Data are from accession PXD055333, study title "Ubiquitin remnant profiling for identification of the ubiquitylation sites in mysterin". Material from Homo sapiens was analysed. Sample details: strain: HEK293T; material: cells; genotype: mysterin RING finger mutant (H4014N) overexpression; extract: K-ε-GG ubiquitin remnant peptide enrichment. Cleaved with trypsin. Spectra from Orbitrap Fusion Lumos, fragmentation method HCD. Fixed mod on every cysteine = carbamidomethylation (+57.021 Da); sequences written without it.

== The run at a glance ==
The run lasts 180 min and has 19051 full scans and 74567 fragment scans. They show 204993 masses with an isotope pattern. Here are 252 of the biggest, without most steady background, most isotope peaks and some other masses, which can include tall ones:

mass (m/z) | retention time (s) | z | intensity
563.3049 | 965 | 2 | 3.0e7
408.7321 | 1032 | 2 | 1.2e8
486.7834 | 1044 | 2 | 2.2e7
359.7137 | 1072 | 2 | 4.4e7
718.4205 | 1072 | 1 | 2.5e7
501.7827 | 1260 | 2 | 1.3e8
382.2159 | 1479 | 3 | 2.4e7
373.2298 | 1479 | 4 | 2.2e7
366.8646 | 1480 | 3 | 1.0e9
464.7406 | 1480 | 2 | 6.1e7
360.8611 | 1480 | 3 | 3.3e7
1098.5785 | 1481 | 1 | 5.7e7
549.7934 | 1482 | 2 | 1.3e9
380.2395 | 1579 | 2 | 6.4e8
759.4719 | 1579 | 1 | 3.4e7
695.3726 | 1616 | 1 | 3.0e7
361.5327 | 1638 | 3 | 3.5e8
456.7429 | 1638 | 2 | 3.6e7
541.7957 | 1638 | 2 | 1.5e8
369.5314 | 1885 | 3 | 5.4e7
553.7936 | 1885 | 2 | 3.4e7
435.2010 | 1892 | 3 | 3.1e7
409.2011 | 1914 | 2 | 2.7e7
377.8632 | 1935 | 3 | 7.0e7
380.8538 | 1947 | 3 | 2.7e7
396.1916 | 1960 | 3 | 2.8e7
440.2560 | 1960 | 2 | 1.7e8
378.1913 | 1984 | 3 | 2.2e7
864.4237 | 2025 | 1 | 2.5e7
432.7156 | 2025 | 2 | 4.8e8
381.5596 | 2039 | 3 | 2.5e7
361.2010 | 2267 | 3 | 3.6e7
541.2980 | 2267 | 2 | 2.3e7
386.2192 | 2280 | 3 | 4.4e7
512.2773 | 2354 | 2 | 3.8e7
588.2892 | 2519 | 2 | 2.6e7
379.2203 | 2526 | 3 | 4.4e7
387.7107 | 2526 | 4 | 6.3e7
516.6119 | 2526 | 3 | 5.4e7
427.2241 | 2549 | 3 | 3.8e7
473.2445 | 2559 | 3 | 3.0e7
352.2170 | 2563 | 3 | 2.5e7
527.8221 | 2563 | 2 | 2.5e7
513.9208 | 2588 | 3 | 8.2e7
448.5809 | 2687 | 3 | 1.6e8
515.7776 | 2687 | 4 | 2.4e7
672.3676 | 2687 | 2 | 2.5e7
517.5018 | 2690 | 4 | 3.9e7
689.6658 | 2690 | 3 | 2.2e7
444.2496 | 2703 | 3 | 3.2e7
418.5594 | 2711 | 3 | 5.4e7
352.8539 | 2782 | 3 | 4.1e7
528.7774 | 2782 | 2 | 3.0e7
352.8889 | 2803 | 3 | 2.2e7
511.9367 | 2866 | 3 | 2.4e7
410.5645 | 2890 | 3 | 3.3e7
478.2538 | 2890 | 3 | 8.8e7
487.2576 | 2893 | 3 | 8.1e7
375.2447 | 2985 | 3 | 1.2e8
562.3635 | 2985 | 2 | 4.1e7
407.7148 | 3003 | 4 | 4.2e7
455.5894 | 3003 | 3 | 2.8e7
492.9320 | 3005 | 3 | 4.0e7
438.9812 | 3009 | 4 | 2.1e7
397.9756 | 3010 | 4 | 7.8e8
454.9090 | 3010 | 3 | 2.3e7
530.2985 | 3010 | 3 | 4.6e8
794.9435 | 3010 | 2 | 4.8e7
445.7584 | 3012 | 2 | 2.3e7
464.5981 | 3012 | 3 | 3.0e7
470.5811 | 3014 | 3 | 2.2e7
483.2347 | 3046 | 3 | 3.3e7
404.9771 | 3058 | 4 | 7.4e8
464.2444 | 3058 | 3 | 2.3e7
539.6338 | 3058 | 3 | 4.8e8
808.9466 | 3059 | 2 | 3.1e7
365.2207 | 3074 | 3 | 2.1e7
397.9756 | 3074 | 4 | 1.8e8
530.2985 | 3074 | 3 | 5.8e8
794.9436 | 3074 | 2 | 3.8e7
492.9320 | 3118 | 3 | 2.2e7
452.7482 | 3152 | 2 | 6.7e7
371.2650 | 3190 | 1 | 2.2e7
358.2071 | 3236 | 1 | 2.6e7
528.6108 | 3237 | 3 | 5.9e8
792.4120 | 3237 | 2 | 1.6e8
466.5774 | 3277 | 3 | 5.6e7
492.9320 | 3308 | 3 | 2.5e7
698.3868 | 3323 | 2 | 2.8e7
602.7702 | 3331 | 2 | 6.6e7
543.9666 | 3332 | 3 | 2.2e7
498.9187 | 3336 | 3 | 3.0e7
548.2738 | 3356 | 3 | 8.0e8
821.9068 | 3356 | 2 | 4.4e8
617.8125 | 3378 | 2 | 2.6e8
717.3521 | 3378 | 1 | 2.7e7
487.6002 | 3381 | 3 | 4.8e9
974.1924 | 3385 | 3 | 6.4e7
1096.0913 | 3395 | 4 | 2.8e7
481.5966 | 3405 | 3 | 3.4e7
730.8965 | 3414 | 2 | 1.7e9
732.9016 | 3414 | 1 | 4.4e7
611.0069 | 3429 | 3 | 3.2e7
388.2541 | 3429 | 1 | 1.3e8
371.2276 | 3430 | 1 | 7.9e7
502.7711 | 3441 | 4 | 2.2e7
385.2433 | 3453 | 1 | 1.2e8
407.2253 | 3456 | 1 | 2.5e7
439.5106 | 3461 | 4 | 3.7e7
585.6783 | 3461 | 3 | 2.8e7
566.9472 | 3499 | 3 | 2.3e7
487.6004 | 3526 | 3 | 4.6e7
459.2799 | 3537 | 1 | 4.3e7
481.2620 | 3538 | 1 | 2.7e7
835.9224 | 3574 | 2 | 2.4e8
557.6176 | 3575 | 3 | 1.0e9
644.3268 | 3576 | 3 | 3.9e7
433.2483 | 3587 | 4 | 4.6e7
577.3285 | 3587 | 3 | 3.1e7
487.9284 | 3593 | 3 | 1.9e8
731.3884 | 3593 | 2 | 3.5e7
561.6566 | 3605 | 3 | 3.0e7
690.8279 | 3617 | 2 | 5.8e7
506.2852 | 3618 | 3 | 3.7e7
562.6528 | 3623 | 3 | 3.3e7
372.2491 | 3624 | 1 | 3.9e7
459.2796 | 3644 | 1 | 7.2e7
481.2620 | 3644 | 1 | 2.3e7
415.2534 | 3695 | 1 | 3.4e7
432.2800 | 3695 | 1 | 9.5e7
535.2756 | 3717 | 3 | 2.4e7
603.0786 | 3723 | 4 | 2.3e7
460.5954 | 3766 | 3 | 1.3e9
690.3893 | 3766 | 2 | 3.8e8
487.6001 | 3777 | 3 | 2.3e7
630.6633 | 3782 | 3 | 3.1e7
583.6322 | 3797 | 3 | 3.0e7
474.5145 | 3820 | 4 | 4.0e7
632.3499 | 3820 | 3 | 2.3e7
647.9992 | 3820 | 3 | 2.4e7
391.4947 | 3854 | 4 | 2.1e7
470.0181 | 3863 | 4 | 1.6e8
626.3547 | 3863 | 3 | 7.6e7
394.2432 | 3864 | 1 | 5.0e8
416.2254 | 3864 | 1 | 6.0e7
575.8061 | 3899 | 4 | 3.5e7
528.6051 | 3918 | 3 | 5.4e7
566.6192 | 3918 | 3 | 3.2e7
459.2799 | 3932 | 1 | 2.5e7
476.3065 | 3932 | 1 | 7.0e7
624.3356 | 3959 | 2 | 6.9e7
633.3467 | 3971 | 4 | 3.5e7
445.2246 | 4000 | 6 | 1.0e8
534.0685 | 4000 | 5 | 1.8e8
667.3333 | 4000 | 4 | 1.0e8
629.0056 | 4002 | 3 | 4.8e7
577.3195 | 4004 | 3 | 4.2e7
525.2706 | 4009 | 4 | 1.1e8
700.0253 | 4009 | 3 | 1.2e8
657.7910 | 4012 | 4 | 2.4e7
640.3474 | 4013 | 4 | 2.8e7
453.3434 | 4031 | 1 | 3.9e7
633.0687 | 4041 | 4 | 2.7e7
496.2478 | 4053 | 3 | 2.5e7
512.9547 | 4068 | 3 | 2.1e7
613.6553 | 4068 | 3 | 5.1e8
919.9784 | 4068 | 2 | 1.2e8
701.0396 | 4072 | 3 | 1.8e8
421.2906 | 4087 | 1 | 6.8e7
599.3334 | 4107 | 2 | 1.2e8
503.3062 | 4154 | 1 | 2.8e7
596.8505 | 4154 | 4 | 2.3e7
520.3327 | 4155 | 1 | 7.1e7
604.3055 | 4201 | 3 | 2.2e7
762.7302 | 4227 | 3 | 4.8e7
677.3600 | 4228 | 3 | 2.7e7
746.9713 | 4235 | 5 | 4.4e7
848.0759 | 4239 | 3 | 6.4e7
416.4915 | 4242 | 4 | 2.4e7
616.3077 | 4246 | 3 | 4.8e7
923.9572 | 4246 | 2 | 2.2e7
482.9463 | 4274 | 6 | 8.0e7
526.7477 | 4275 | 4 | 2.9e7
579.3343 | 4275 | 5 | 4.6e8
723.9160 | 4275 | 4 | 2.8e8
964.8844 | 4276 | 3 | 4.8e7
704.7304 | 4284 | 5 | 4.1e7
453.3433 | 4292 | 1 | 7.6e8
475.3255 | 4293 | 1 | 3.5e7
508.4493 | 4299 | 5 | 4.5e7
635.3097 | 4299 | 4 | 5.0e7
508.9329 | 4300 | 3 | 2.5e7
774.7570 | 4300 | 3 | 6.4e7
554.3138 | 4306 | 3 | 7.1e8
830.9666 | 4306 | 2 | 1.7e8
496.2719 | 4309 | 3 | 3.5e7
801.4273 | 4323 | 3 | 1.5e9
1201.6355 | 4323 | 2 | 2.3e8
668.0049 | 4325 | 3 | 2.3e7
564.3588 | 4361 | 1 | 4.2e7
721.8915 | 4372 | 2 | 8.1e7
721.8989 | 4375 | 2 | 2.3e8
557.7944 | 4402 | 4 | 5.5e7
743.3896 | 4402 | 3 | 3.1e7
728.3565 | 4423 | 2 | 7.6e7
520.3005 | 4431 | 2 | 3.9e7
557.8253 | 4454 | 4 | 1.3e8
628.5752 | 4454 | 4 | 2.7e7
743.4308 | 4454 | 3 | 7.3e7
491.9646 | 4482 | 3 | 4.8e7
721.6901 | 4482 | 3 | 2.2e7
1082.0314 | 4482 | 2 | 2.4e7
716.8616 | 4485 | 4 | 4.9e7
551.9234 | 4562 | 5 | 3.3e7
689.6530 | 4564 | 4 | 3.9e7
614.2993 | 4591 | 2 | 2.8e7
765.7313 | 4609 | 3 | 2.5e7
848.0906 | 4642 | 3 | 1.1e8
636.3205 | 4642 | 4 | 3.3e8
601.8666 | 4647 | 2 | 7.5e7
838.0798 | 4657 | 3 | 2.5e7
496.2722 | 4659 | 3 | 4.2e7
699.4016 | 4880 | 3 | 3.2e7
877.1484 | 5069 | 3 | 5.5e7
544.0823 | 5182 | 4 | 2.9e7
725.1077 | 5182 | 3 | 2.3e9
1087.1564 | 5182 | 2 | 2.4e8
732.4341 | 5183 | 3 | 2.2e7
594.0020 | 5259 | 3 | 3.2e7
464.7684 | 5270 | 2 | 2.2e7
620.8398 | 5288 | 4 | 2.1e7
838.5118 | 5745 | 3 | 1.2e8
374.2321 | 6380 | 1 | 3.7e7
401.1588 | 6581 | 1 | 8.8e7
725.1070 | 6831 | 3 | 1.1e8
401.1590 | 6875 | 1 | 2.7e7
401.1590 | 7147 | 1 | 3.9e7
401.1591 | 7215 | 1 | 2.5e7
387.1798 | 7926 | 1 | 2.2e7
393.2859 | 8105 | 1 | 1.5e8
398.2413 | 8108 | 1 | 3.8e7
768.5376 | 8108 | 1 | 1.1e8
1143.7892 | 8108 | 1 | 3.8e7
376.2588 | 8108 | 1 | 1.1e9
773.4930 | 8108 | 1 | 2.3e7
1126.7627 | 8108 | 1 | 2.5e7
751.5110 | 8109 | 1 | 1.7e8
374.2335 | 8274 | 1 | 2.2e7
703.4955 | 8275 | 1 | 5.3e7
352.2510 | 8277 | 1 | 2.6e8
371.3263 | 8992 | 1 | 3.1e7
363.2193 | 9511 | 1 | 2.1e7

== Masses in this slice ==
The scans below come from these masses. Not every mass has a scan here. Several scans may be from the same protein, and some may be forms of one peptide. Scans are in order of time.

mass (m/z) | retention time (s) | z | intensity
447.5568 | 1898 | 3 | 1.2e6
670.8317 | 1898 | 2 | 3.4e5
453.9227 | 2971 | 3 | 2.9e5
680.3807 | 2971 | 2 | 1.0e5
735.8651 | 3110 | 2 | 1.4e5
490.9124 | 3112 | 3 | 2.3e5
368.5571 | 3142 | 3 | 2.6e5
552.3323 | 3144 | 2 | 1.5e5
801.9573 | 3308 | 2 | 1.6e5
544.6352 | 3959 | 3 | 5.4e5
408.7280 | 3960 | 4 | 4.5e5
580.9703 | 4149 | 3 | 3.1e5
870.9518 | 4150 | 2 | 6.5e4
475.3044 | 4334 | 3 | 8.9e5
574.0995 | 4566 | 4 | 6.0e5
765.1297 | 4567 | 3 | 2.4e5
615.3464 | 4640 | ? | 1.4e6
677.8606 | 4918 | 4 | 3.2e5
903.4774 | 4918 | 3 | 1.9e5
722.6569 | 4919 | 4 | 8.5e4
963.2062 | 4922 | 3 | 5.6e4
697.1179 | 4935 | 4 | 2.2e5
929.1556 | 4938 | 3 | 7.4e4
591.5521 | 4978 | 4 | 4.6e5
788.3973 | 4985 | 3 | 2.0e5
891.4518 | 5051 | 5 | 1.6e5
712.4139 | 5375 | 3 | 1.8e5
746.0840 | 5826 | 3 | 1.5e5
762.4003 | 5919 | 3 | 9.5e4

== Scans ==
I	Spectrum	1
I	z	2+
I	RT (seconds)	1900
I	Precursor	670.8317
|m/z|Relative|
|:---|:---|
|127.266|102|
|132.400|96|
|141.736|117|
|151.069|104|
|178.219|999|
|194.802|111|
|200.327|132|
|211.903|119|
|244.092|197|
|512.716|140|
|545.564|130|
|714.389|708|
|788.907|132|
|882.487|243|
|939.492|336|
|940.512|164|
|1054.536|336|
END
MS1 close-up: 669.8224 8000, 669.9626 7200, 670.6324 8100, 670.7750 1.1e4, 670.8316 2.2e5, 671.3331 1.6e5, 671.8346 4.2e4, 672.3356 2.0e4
Best hit: SAQDGPAPAEK[+114.0429]R
Certainty: probable, 90%
Could also be: none found
Peaks accounted for: 714.389 y5 | 939.492 y8 | 1054.536 y9 | 882.487 y7

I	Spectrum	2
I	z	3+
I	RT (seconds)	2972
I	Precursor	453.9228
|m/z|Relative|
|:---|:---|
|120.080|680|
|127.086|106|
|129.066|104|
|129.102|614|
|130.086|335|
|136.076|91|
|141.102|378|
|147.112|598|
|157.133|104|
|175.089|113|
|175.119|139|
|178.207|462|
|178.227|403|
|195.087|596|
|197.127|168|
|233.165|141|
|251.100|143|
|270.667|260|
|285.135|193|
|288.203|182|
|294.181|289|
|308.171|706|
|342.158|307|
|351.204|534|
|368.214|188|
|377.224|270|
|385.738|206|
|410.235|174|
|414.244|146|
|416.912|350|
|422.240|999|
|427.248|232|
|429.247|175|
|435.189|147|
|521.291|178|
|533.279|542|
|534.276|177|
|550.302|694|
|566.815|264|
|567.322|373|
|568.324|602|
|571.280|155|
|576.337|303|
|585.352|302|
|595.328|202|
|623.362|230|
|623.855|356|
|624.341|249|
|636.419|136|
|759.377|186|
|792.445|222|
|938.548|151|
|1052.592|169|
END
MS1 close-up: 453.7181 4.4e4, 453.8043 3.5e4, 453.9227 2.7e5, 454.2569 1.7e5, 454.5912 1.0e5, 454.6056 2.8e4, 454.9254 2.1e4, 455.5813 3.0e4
Best hit: LGHFLK[+114.0429]QAGFK
Certainty: secure, 99%
Could also be: none found
Peaks accounted for: 422.240 y4 | 308.171 b3 | 550.302 y5 | 120.080 immonium F | 129.102 y1-H2O | 568.324 b5 | 147.112 y1 | 195.087 internal GH | 533.279 y5-NH3 | 351.204 y3 | 130.086 y1-NH3 | 342.158 internal GHF | 294.181 y2 | 792.445 y6 | 595.328 y9++ | 285.135 internal HF | 1052.592 y8 | 129.066 internal AG

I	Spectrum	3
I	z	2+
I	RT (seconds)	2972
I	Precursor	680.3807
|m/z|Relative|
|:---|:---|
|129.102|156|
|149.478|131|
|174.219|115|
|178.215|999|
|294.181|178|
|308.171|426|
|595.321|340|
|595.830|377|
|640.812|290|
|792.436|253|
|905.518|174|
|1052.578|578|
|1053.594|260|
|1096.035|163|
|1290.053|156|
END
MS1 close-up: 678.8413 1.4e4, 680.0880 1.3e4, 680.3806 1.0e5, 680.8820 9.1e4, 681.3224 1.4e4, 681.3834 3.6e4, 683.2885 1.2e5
The same neutral mass as scan 2, at another charge and at about the same time. The peaks in common include scan 2's b3, y2, y6, y8 and y9++.
Best hit: LGHFLK[+114.0429]QAGFK
Certainty: secure, 99%
Could also be: none found
Peaks accounted for: 1052.578 y8 | 308.171 b3 | 595.321 y9++ | 792.436 y6 | 294.181 y2 | 905.518 y7 | 129.102 y1-H2O

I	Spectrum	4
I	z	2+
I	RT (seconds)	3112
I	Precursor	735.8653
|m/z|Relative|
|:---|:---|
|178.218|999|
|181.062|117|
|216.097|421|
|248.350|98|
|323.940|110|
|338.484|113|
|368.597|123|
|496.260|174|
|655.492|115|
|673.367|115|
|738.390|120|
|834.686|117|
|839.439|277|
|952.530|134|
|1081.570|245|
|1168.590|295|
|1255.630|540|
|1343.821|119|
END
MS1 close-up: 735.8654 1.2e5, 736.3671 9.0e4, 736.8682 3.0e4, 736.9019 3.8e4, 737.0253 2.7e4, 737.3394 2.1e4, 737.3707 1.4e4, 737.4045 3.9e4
Best hit: SQSSELTK[+114.0429]WYK
Certainty: secure, 98%
Could also be: none found
Peaks accounted for: 1255.630 y9 | 216.097 b2 | 1168.590 y8 | 839.439 y5 | 1081.570 y7 | 496.260 y3 | 952.530 y6 | 738.390 y4

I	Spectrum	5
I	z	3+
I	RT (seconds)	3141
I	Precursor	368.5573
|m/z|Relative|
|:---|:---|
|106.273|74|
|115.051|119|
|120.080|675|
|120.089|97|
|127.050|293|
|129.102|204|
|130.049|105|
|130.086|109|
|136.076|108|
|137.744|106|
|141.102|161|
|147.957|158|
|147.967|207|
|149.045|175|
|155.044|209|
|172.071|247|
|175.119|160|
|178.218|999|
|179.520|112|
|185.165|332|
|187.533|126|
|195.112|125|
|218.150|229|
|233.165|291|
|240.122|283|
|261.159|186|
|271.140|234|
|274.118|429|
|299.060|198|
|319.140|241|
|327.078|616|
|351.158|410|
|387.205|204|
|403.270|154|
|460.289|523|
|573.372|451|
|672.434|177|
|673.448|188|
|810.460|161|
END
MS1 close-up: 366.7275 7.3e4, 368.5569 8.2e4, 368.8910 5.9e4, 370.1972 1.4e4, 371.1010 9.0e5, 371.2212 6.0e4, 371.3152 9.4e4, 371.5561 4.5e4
Best hit: GNFLVLK[+114.0429]AK
Certainty: secure, 99%
Could also be: none found
Peaks accounted for: 120.080 immonium F | 460.289 y3 | 573.372 y4 | 172.071 b2 | 319.140 b3 | 218.150 y2 | 155.044 b2-NH3 | 129.102 y1-H2O | 672.434 y5 | 130.086 y1-NH3

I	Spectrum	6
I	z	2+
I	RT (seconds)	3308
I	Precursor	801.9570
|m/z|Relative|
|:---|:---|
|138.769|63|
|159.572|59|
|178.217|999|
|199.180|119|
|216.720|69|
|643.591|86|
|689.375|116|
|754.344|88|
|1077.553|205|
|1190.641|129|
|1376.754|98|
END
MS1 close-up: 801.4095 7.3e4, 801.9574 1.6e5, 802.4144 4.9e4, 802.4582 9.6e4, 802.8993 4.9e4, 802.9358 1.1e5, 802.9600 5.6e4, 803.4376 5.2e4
Best hit: LISVLNK[+114.0429]STGEVTK
Certainty: uncertain, 55%
Could also be: LISVLNKSTGEVTK[+114.0429] - outside chance, 5%
Localization is not certain.
Peaks accounted for under the best match: 1077.553 y9 | 1190.641 y10 | 199.180 a2 | 1376.754 y12

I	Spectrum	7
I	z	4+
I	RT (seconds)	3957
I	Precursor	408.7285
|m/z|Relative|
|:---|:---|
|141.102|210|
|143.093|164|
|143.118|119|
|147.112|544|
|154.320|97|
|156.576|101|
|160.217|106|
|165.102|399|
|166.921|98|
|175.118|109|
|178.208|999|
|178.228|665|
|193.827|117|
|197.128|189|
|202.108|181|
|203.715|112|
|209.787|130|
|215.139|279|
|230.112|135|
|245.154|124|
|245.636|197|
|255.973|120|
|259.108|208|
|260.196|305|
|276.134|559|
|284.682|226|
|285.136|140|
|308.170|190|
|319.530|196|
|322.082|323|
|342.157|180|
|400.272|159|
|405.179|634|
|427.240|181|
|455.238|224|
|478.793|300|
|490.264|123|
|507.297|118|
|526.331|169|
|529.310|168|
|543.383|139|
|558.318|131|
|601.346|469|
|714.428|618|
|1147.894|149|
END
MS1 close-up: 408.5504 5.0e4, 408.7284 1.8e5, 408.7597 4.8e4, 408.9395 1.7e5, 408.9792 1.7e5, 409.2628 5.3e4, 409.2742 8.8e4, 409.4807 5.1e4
Best hit: FQEITGK[+114.0429]LGHFLK
Certainty: secure, 99%
Could also be: none found
Peaks accounted for: 405.179 b3 | 714.428 y6 | 276.134 b2 | 147.112 y1 | 601.346 y5 | 260.196 y2 | 478.793 y7++ | 455.238 internal LGHF | 259.108 b2-NH3 | 319.530 y7+++ | 308.170 internal LGH | 342.157 internal GHF | 507.297 y8++

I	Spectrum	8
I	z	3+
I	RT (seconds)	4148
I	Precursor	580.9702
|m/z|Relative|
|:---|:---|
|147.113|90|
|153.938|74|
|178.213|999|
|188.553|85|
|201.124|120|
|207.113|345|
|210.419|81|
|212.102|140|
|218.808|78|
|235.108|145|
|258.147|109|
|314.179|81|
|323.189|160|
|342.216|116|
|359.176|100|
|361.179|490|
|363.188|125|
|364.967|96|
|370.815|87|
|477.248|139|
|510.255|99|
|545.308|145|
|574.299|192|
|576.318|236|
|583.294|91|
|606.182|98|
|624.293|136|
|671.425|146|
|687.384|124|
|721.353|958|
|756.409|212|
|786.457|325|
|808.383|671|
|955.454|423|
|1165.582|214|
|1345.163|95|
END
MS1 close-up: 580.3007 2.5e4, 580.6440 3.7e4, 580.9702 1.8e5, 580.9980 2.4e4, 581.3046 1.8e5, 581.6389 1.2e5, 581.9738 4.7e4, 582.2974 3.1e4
Best hit: YAK[+114.0429]VPLFSPNFSEK
Certainty: secure, 99%
Could also be: none found
Peaks accounted for: 721.353 y6 | 808.383 y7 | 361.179 y6++ | 955.454 y8 | 207.113 a2 | 786.457 b6 | 576.318 b4 | 1165.582 y10 | 574.299 y10-H2O++ | 235.108 b2 | 212.102 internal PN | 477.248 b3 | 624.293 y5 | 363.188 y3 | 342.216 internal K[+114.0429]V | 258.147 y2-H2O | 510.255 y4 | 583.294 y10++ | 147.113 y1

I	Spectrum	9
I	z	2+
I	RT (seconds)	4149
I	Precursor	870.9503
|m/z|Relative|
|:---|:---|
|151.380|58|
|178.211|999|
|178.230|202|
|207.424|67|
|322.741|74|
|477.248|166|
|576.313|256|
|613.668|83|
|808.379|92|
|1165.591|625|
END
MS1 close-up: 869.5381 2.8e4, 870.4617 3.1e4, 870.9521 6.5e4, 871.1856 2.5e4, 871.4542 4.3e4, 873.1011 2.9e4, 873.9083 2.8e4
The same neutral mass as scan 8, in a different charge state and at about the same time. Shared peaks include scan 8's b3, b4, y7 and y10.
Best hit: YAK[+114.0429]VPLFSPNFSEK
Certainty: uncertain, 60%
Could also be: none found
Peaks accounted for: 1165.591 y10 | 576.313 b4 | 477.248 b3 | 808.379 y7

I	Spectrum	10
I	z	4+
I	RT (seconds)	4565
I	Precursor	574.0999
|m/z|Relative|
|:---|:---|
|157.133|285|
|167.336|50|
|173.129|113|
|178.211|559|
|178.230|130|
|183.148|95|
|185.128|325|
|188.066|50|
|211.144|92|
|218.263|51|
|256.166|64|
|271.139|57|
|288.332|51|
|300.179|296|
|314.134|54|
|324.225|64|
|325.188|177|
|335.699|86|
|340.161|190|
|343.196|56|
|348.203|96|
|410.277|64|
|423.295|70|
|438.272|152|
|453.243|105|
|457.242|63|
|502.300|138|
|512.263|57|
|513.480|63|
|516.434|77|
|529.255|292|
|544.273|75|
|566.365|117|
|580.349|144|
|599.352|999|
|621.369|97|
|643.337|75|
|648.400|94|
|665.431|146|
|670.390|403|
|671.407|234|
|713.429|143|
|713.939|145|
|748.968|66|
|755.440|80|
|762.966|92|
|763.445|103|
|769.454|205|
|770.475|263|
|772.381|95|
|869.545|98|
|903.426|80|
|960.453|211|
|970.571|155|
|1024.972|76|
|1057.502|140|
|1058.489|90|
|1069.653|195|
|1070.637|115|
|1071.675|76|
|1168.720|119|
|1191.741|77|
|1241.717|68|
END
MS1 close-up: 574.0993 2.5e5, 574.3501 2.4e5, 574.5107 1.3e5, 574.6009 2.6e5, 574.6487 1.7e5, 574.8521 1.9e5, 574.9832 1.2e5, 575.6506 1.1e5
Best hit: ALASLGK[+114.0429]PLHPLLVVAPNQLK
Certainty: secure, 99%
Could also be: none found
Peaks accounted for: 599.352 y5 | 670.390 y6 | 185.128 b2 | 300.179 y5++ | 157.133 a2 | 769.454 y7 | 340.161 internal PNQ | 325.188 b4-H2O | 438.272 b5-H2O | 713.429 b13++ | 502.300 y4 | 453.243 internal PNQL | 348.203 internal PLH | 762.966 b14++ | 335.699 y6++ | 755.440 b7 | 1191.741 y11 | 423.295 internal PLLV | 324.225 internal PLL | 256.166 b3 | 343.196 b4

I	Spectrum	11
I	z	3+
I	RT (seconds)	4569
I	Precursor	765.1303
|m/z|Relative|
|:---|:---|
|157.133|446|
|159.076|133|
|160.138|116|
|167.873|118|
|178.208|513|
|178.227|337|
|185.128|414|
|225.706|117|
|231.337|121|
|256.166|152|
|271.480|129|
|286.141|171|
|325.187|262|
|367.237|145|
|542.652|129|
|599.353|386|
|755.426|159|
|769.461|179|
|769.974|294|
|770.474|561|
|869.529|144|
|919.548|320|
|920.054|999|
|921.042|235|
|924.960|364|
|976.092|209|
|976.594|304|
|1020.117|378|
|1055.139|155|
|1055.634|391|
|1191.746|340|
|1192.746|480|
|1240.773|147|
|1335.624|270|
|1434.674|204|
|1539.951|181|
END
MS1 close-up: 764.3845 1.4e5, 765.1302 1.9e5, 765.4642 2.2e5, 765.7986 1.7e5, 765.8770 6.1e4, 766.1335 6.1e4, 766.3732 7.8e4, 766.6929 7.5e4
Same neutral mass as scan 10, in a different charge state and at about the same time. Shared peaks include that scan's b2, b3, b7, y5, y7 and y11.
Best hit: ALASLGK[+114.0429]PLHPLLVVAPNQLK
Certainty: probable, 90%
Could also be: none found
Peaks accounted for: 1192.746 y11 M+1 | 157.133 a2 | 185.128 b2 | 599.353 y5 | 1191.746 y11 | 919.548 y16++ | 976.594 y17++ M+1 | 769.974 y14++ | 325.187 b4-H2O | 976.092 y17++ | 769.461 y7 | 755.426 b7 | 1055.139 y19++ | 256.166 b3 | 367.237 internal VVAP

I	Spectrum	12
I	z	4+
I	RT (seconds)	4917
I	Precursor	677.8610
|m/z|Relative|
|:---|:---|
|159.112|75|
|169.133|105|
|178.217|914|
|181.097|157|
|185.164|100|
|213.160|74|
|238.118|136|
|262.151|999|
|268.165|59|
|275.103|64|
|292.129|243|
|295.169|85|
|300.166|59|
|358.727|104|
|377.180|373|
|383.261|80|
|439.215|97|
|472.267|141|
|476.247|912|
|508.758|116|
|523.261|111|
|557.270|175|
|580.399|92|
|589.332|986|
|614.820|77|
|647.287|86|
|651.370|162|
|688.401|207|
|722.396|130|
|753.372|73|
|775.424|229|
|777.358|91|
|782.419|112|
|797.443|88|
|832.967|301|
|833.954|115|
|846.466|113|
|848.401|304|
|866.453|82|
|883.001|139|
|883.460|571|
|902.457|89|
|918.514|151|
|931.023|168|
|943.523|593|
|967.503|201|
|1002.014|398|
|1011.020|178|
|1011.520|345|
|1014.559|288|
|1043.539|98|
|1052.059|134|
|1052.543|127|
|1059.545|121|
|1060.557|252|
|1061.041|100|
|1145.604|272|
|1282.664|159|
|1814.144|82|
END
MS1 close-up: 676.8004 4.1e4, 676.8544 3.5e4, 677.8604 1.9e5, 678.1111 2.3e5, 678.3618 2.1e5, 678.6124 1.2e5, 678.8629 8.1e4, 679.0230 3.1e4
Best hit: YQGK[+114.0429]ADAPVALVVHMAPASVLVDSR
Certainty: secure, 99%
Could also be: none found
Peaks accounted for: 262.151 y2 | 589.332 y5 | 476.247 y4 | 943.523 y9 | 883.460 b16++ | 1002.014 b19-H2O++ | 377.180 y3 | 1011.520 b19++ M+1 | 848.401 b7 | 832.967 y16++ | 1014.559 y10 | 1145.604 y11 | 1060.557 b20++ | 292.129 b2 | 775.424 y7 | 688.401 y6 | 967.503 b18++ | 1011.020 b19++ | 931.023 y18++ | 1282.664 y12 | 472.267 y9++ | 846.466 y8 | 782.419 b14++ | 185.164 internal LV-CO | 439.215 internal VHMA | 777.358 b6 | 797.443 y15++ | 295.169 y5++ | 614.820 b11++ | 213.160 internal LV | 275.103 b2-NH3 | 300.166 internal GK[+114.0429] | 268.165 internal APV

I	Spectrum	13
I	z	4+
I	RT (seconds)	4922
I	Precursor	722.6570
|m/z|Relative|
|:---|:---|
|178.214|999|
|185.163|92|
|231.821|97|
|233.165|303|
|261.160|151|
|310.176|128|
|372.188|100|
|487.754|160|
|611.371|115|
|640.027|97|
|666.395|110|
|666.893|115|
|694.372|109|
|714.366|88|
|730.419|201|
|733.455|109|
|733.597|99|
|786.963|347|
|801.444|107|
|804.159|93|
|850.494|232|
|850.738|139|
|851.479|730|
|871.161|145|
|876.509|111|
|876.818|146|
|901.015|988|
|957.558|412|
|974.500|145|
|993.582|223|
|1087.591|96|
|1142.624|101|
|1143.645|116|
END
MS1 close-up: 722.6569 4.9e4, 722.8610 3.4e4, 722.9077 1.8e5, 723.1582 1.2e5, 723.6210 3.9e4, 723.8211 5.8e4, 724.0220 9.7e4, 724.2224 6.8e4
Best hit: FLTK[+114.0429]GQNALVELQTQRPIALELYK
Certainty: probable, 90%
Could also be: none found
Peaks accounted for: 901.015 y15++ | 851.479 y14++ | 957.558 y16++ | 786.963 y13++ | 233.165 a2 | 730.419 y12++ | 487.754 b8++ | 261.160 b2 | 974.500 b8 | 310.176 y2 | 666.893 y11++ M+1 | 666.395 y11++ | 1142.624 y20++ | 1087.591 b9

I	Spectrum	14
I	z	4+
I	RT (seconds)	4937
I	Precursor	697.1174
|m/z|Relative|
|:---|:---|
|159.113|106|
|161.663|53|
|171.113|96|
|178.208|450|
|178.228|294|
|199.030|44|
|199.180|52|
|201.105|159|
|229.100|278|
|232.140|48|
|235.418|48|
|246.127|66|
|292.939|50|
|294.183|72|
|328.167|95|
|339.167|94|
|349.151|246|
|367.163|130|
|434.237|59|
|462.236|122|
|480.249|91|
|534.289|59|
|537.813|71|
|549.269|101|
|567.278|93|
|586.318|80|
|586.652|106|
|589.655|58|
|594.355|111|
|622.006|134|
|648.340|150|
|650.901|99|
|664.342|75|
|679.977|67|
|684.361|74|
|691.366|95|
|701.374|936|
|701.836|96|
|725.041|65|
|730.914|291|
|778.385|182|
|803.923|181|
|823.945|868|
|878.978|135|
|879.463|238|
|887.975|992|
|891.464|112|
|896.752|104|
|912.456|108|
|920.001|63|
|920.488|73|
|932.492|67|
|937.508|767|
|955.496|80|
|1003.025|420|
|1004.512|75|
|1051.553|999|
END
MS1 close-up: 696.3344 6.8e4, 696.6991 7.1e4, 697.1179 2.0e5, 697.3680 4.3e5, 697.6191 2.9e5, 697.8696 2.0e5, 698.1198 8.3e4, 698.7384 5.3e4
Best hit: EGPTLSVPMVQGECLLK[+114.0429]YQLRPR
Certainty: probable, 90%
Could also be: none found
Peaks accounted for: 1051.553 y16++ | 887.975 y13++ | 701.374 y16+++ | 823.945 y12++ | 937.508 y14++ | 1003.025 y15++ | 730.914 y10++ | 229.100 internal PM | 879.463 y13-NH3++ | 201.105 internal PM-CO | 367.163 b4-H2O | 594.355 y8++ | 912.456 b9 | 650.901 y9++ | 328.167 internal VPM | 567.278 b6-H2O | 480.249 b5-H2O | 684.361 b7 | 537.813 y7++

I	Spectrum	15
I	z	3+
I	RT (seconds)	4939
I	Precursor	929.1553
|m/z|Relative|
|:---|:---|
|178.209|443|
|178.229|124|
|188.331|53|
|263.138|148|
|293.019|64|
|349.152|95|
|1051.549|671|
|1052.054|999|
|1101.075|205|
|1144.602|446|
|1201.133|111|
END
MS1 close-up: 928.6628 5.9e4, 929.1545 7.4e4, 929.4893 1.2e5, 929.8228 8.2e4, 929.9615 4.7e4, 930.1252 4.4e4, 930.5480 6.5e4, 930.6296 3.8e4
Best hit: EGPTLSVPMVQGECLLK[+114.0429]YQLRPR
Certainty: uncertain, 60%
Could also be: none found
Peaks accounted for: 1052.054 y16++ M+1 | 1051.549 y16++ | 1144.602 y18++ | 1101.075 y17++ | 1201.133 y19++

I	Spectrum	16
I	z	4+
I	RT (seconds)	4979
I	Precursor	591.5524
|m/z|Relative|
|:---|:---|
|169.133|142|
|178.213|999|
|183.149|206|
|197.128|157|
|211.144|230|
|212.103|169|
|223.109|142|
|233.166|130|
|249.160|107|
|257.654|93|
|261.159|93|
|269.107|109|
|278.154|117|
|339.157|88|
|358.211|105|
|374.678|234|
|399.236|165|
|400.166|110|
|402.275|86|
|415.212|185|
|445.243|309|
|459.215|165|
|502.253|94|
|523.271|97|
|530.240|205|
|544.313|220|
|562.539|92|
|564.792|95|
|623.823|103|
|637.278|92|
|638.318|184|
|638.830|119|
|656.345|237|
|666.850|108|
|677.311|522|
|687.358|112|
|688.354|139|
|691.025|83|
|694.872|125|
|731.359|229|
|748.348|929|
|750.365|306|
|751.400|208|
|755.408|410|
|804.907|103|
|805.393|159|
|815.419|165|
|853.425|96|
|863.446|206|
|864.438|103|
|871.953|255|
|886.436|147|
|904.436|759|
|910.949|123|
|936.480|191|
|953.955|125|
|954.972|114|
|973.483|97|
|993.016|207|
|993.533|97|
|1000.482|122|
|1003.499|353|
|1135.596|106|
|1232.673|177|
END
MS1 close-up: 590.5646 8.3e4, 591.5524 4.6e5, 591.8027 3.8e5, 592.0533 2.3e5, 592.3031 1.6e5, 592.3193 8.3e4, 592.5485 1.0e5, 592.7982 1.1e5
Best hit: VPLFSPNFSEK[+114.0429]VGVAFDHMK
Certainty: secure, 99%
Could also be: none found
Peaks accounted for: 748.348 y6 | 904.436 y8 | 677.311 y5 | 755.408 b7 | 1003.499 y9 | 445.243 internal PLFS | 750.365 b13-NH3++ | 656.345 internal PLFSPN | 374.678 y6++ | 211.144 internal PL | 731.359 y12++ | 544.313 b5 | 183.149 internal PL-CO | 530.240 y4 | 415.212 y3 | 212.103 internal PN | 399.236 internal K[+114.0429]VG | 197.128 b2 | 886.436 y8-H2O | 169.133 a2 | 233.166 internal LF-CO | 953.955 y16++ | 278.154 y2 | 269.107 internal HM | 358.211 internal PLF | 804.907 y13++ | 502.253 y9++ | 261.159 internal LF | 339.157 y5++

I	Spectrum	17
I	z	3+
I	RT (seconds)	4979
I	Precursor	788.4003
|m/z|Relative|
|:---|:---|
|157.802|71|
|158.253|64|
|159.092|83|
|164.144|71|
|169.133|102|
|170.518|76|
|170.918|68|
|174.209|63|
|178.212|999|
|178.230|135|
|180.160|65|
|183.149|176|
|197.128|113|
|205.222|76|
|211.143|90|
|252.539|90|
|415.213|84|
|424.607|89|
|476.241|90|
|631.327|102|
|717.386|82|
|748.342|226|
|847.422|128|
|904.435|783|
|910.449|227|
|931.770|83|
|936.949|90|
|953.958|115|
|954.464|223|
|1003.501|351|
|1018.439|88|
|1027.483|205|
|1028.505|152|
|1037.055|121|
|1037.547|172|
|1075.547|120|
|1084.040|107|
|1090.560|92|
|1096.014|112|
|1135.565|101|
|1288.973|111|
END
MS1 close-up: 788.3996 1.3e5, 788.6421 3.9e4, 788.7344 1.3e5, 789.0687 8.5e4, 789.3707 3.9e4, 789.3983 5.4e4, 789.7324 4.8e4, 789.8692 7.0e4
Same neutral mass as scan 16, in a different charge state and at about the same time. The peaks in common include that scan's b2, y3, y6, y8, y9 and y16++.
Best hit: VPLFSPNFSEK[+114.0429]VGVAFDHMK
Certainty: probable, 90%
Could also be: none found
Peaks accounted for: 904.435 y8 | 1003.501 y9 | 910.449 y15++ | 748.342 y6 | 954.464 y16++ M+1 | 1027.483 y17++ | 847.422 y7 | 953.958 y16++ | 197.128 b2 | 1084.040 y18++ | 169.133 a2 | 415.213 y3

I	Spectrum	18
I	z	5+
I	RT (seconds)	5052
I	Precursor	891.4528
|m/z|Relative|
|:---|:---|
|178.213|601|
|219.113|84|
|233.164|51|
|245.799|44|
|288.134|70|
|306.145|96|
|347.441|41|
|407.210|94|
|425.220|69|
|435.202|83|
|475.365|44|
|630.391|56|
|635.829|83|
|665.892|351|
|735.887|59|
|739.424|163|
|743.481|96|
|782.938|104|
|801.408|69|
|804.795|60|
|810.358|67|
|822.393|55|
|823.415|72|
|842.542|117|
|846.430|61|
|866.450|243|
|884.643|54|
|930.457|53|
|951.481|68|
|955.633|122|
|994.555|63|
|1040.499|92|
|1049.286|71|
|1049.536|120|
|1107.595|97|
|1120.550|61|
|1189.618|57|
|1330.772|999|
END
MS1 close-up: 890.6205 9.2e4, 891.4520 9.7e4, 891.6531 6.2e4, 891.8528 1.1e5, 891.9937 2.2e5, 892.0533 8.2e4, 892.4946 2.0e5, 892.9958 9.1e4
Best hit: IFSGPLK[+114.0429]GIELAVRPHSAPEYEDETMTVYQIPIHSEQR with an M+1 precursor
Certainty: uncertain, 60%
Could also be: none found
Peaks accounted for: 866.450 y7 | 1107.595 y9 | 635.829 y10++ | 801.408 y13++ | 994.555 b18++ | 735.887 y12++ | 233.164 a2

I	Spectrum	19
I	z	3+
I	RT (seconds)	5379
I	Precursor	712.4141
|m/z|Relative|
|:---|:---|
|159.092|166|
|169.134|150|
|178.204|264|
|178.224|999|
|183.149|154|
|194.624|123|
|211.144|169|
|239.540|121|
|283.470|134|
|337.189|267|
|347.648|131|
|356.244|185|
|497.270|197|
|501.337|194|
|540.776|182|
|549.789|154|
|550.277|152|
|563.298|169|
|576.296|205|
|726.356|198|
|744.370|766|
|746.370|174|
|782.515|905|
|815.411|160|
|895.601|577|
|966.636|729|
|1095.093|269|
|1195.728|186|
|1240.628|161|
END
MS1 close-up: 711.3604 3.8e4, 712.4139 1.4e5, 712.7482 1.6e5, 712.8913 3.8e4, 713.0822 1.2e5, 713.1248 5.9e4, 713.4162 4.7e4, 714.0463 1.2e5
Best hit: AK[+114.0429]EMGLPVGTAAIAPIIAAVK
Certainty: probable, 90%
Could also be: none found
Peaks accounted for: 782.515 y8 | 744.370 b6 | 966.636 y10 | 895.601 y9 | 576.296 b11-H2O++ | 726.356 b6-H2O | 497.270 internal PVGTAA | 501.337 y5 | 1195.728 y13 | 356.244 y7++ | 540.776 b10-H2O++ | 211.144 internal LP | 1240.628 b12 | 549.789 b10++ | 183.149 internal LP-CO

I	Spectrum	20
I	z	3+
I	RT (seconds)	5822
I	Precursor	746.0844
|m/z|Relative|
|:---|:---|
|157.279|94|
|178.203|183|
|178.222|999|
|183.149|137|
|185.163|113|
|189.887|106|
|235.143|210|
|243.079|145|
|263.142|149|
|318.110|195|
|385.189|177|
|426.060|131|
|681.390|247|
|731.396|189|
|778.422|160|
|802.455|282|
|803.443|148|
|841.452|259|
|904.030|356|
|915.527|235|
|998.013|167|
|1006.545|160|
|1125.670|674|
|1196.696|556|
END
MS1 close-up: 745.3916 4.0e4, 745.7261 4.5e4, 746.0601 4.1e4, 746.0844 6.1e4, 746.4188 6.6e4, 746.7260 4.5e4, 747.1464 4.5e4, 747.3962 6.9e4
Best hit: EMGLPVGTAAIAPIIAAVK[+114.0429]DGK
Certainty: favoured, 80%
Could also be: EMGLPVGTAAIAPIIAAVKDGK[+114.0429] - outside chance, 10%
Localization is not certain.
Peaks accounted for under the best match: 1125.670 y10 | 1196.696 y11 | 802.455 y7 | 915.527 y8 | 318.110 b3 | 731.396 y6 | 243.079 b2-H2O

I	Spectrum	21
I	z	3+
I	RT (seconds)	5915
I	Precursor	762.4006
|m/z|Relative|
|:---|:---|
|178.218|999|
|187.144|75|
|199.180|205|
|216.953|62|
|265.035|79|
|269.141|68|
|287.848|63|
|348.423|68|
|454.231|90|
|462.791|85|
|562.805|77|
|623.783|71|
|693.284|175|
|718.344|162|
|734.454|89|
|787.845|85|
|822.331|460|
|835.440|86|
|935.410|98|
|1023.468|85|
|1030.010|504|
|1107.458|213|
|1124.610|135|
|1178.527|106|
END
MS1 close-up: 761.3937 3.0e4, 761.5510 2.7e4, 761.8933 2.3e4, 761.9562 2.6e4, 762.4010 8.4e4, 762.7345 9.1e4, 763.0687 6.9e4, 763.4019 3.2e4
Best hit: LIPPLK[+114.0429]ALFAGDIEEMEER
Certainty: probable, 90%
Could also be: none found
Peaks accounted for: 1030.010 y17++ | 822.331 y6 | 1107.458 y9 | 199.180 a2 | 693.284 y5 | 935.410 y7 | 734.454 internal PPLK[+114.0429]AL

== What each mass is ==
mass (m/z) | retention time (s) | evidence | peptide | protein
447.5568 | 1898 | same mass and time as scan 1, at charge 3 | SAQDGPAPAEK[+114.0429]R | ELAC2
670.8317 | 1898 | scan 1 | SAQDGPAPAEK[+114.0429]R | ELAC2
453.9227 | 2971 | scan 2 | LGHFLK[+114.0429]QAGFK | HBS1L
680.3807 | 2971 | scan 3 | LGHFLK[+114.0429]QAGFK | HBS1L
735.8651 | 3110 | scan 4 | SQSSELTK[+114.0429]WYK | HBS1L
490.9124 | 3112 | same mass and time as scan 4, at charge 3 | SQSSELTK[+114.0429]WYK | HBS1L
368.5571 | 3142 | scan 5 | GNFLVLK[+114.0429]AK | ELAC2
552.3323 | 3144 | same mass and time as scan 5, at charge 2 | GNFLVLK[+114.0429]AK | ELAC2
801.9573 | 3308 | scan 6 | LISVLNK[+114.0429]STGEVTK (uncertain) | HBS1L, if the peptide is right
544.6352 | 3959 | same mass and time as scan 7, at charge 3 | FQEITGK[+114.0429]LGHFLK | HBS1L
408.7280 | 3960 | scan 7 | FQEITGK[+114.0429]LGHFLK | HBS1L
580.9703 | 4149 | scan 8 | YAK[+114.0429]VPLFSPNFSEK | ELAC2
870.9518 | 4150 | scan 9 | YAK[+114.0429]VPLFSPNFSEK (uncertain) | ELAC2, if the peptide is right
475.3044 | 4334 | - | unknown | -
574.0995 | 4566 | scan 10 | ALASLGK[+114.0429]PLHPLLVVAPNQLK | ELAC2
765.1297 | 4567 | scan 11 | ALASLGK[+114.0429]PLHPLLVVAPNQLK | ELAC2
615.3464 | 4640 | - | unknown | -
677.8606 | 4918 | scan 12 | YQGK[+114.0429]ADAPVALVVHMAPASVLVDSR | ELAC2
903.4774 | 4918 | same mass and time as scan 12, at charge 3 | YQGK[+114.0429]ADAPVALVVHMAPASVLVDSR | ELAC2
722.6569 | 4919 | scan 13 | FLTK[+114.0429]GQNALVELQTQRPIALELYK | HBS1L
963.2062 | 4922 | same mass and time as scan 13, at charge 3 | FLTK[+114.0429]GQNALVELQTQRPIALELYK | HBS1L
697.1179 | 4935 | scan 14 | EGPTLSVPMVQGECLLK[+114.0429]YQLRPR | ELAC2
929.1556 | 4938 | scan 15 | EGPTLSVPMVQGECLLK[+114.0429]YQLRPR (uncertain) | ELAC2, if the peptide is right
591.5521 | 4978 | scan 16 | VPLFSPNFSEK[+114.0429]VGVAFDHMK | ELAC2
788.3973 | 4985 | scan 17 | VPLFSPNFSEK[+114.0429]VGVAFDHMK | ELAC2
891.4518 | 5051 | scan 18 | IFSGPLK[+114.0429]GIELAVRPHSAPEYEDETMTVYQIPIHSEQR with an M+1 precursor (uncertain) | ELAC2, if the peptide is right
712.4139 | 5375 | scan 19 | AK[+114.0429]EMGLPVGTAAIAPIIAAVK | ELAC2
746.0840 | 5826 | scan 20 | EMGLPVGTAAIAPIIAAVK[+114.0429]DGK (site uncertain) | ELAC2
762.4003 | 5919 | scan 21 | LIPPLK[+114.0429]ALFAGDIEEMEER | ELAC2

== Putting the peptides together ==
- Scans 1, 5, 8, 10, 11, 12, 14, 16, 17, 19, 20 and 21: 10 peptides of Zinc phosphodiesterase ELAC protein 2 (ELAC2, Q9BQ52). These scans cover residues 252-282, 329-353, 408-430, 466-477, 565-585, 729-751 and 763-781 of its 826 residues. Scans 9, 15 and 18 may belong here too.
- Scans 2, 3, 4, 7 and 13: 4 peptides of HBS1-like protein (HBS1L, Q9Y450). These scans cover residues 418-435, 456-466 and 634-657 of its 684 residues. Scan 6 may belong here too.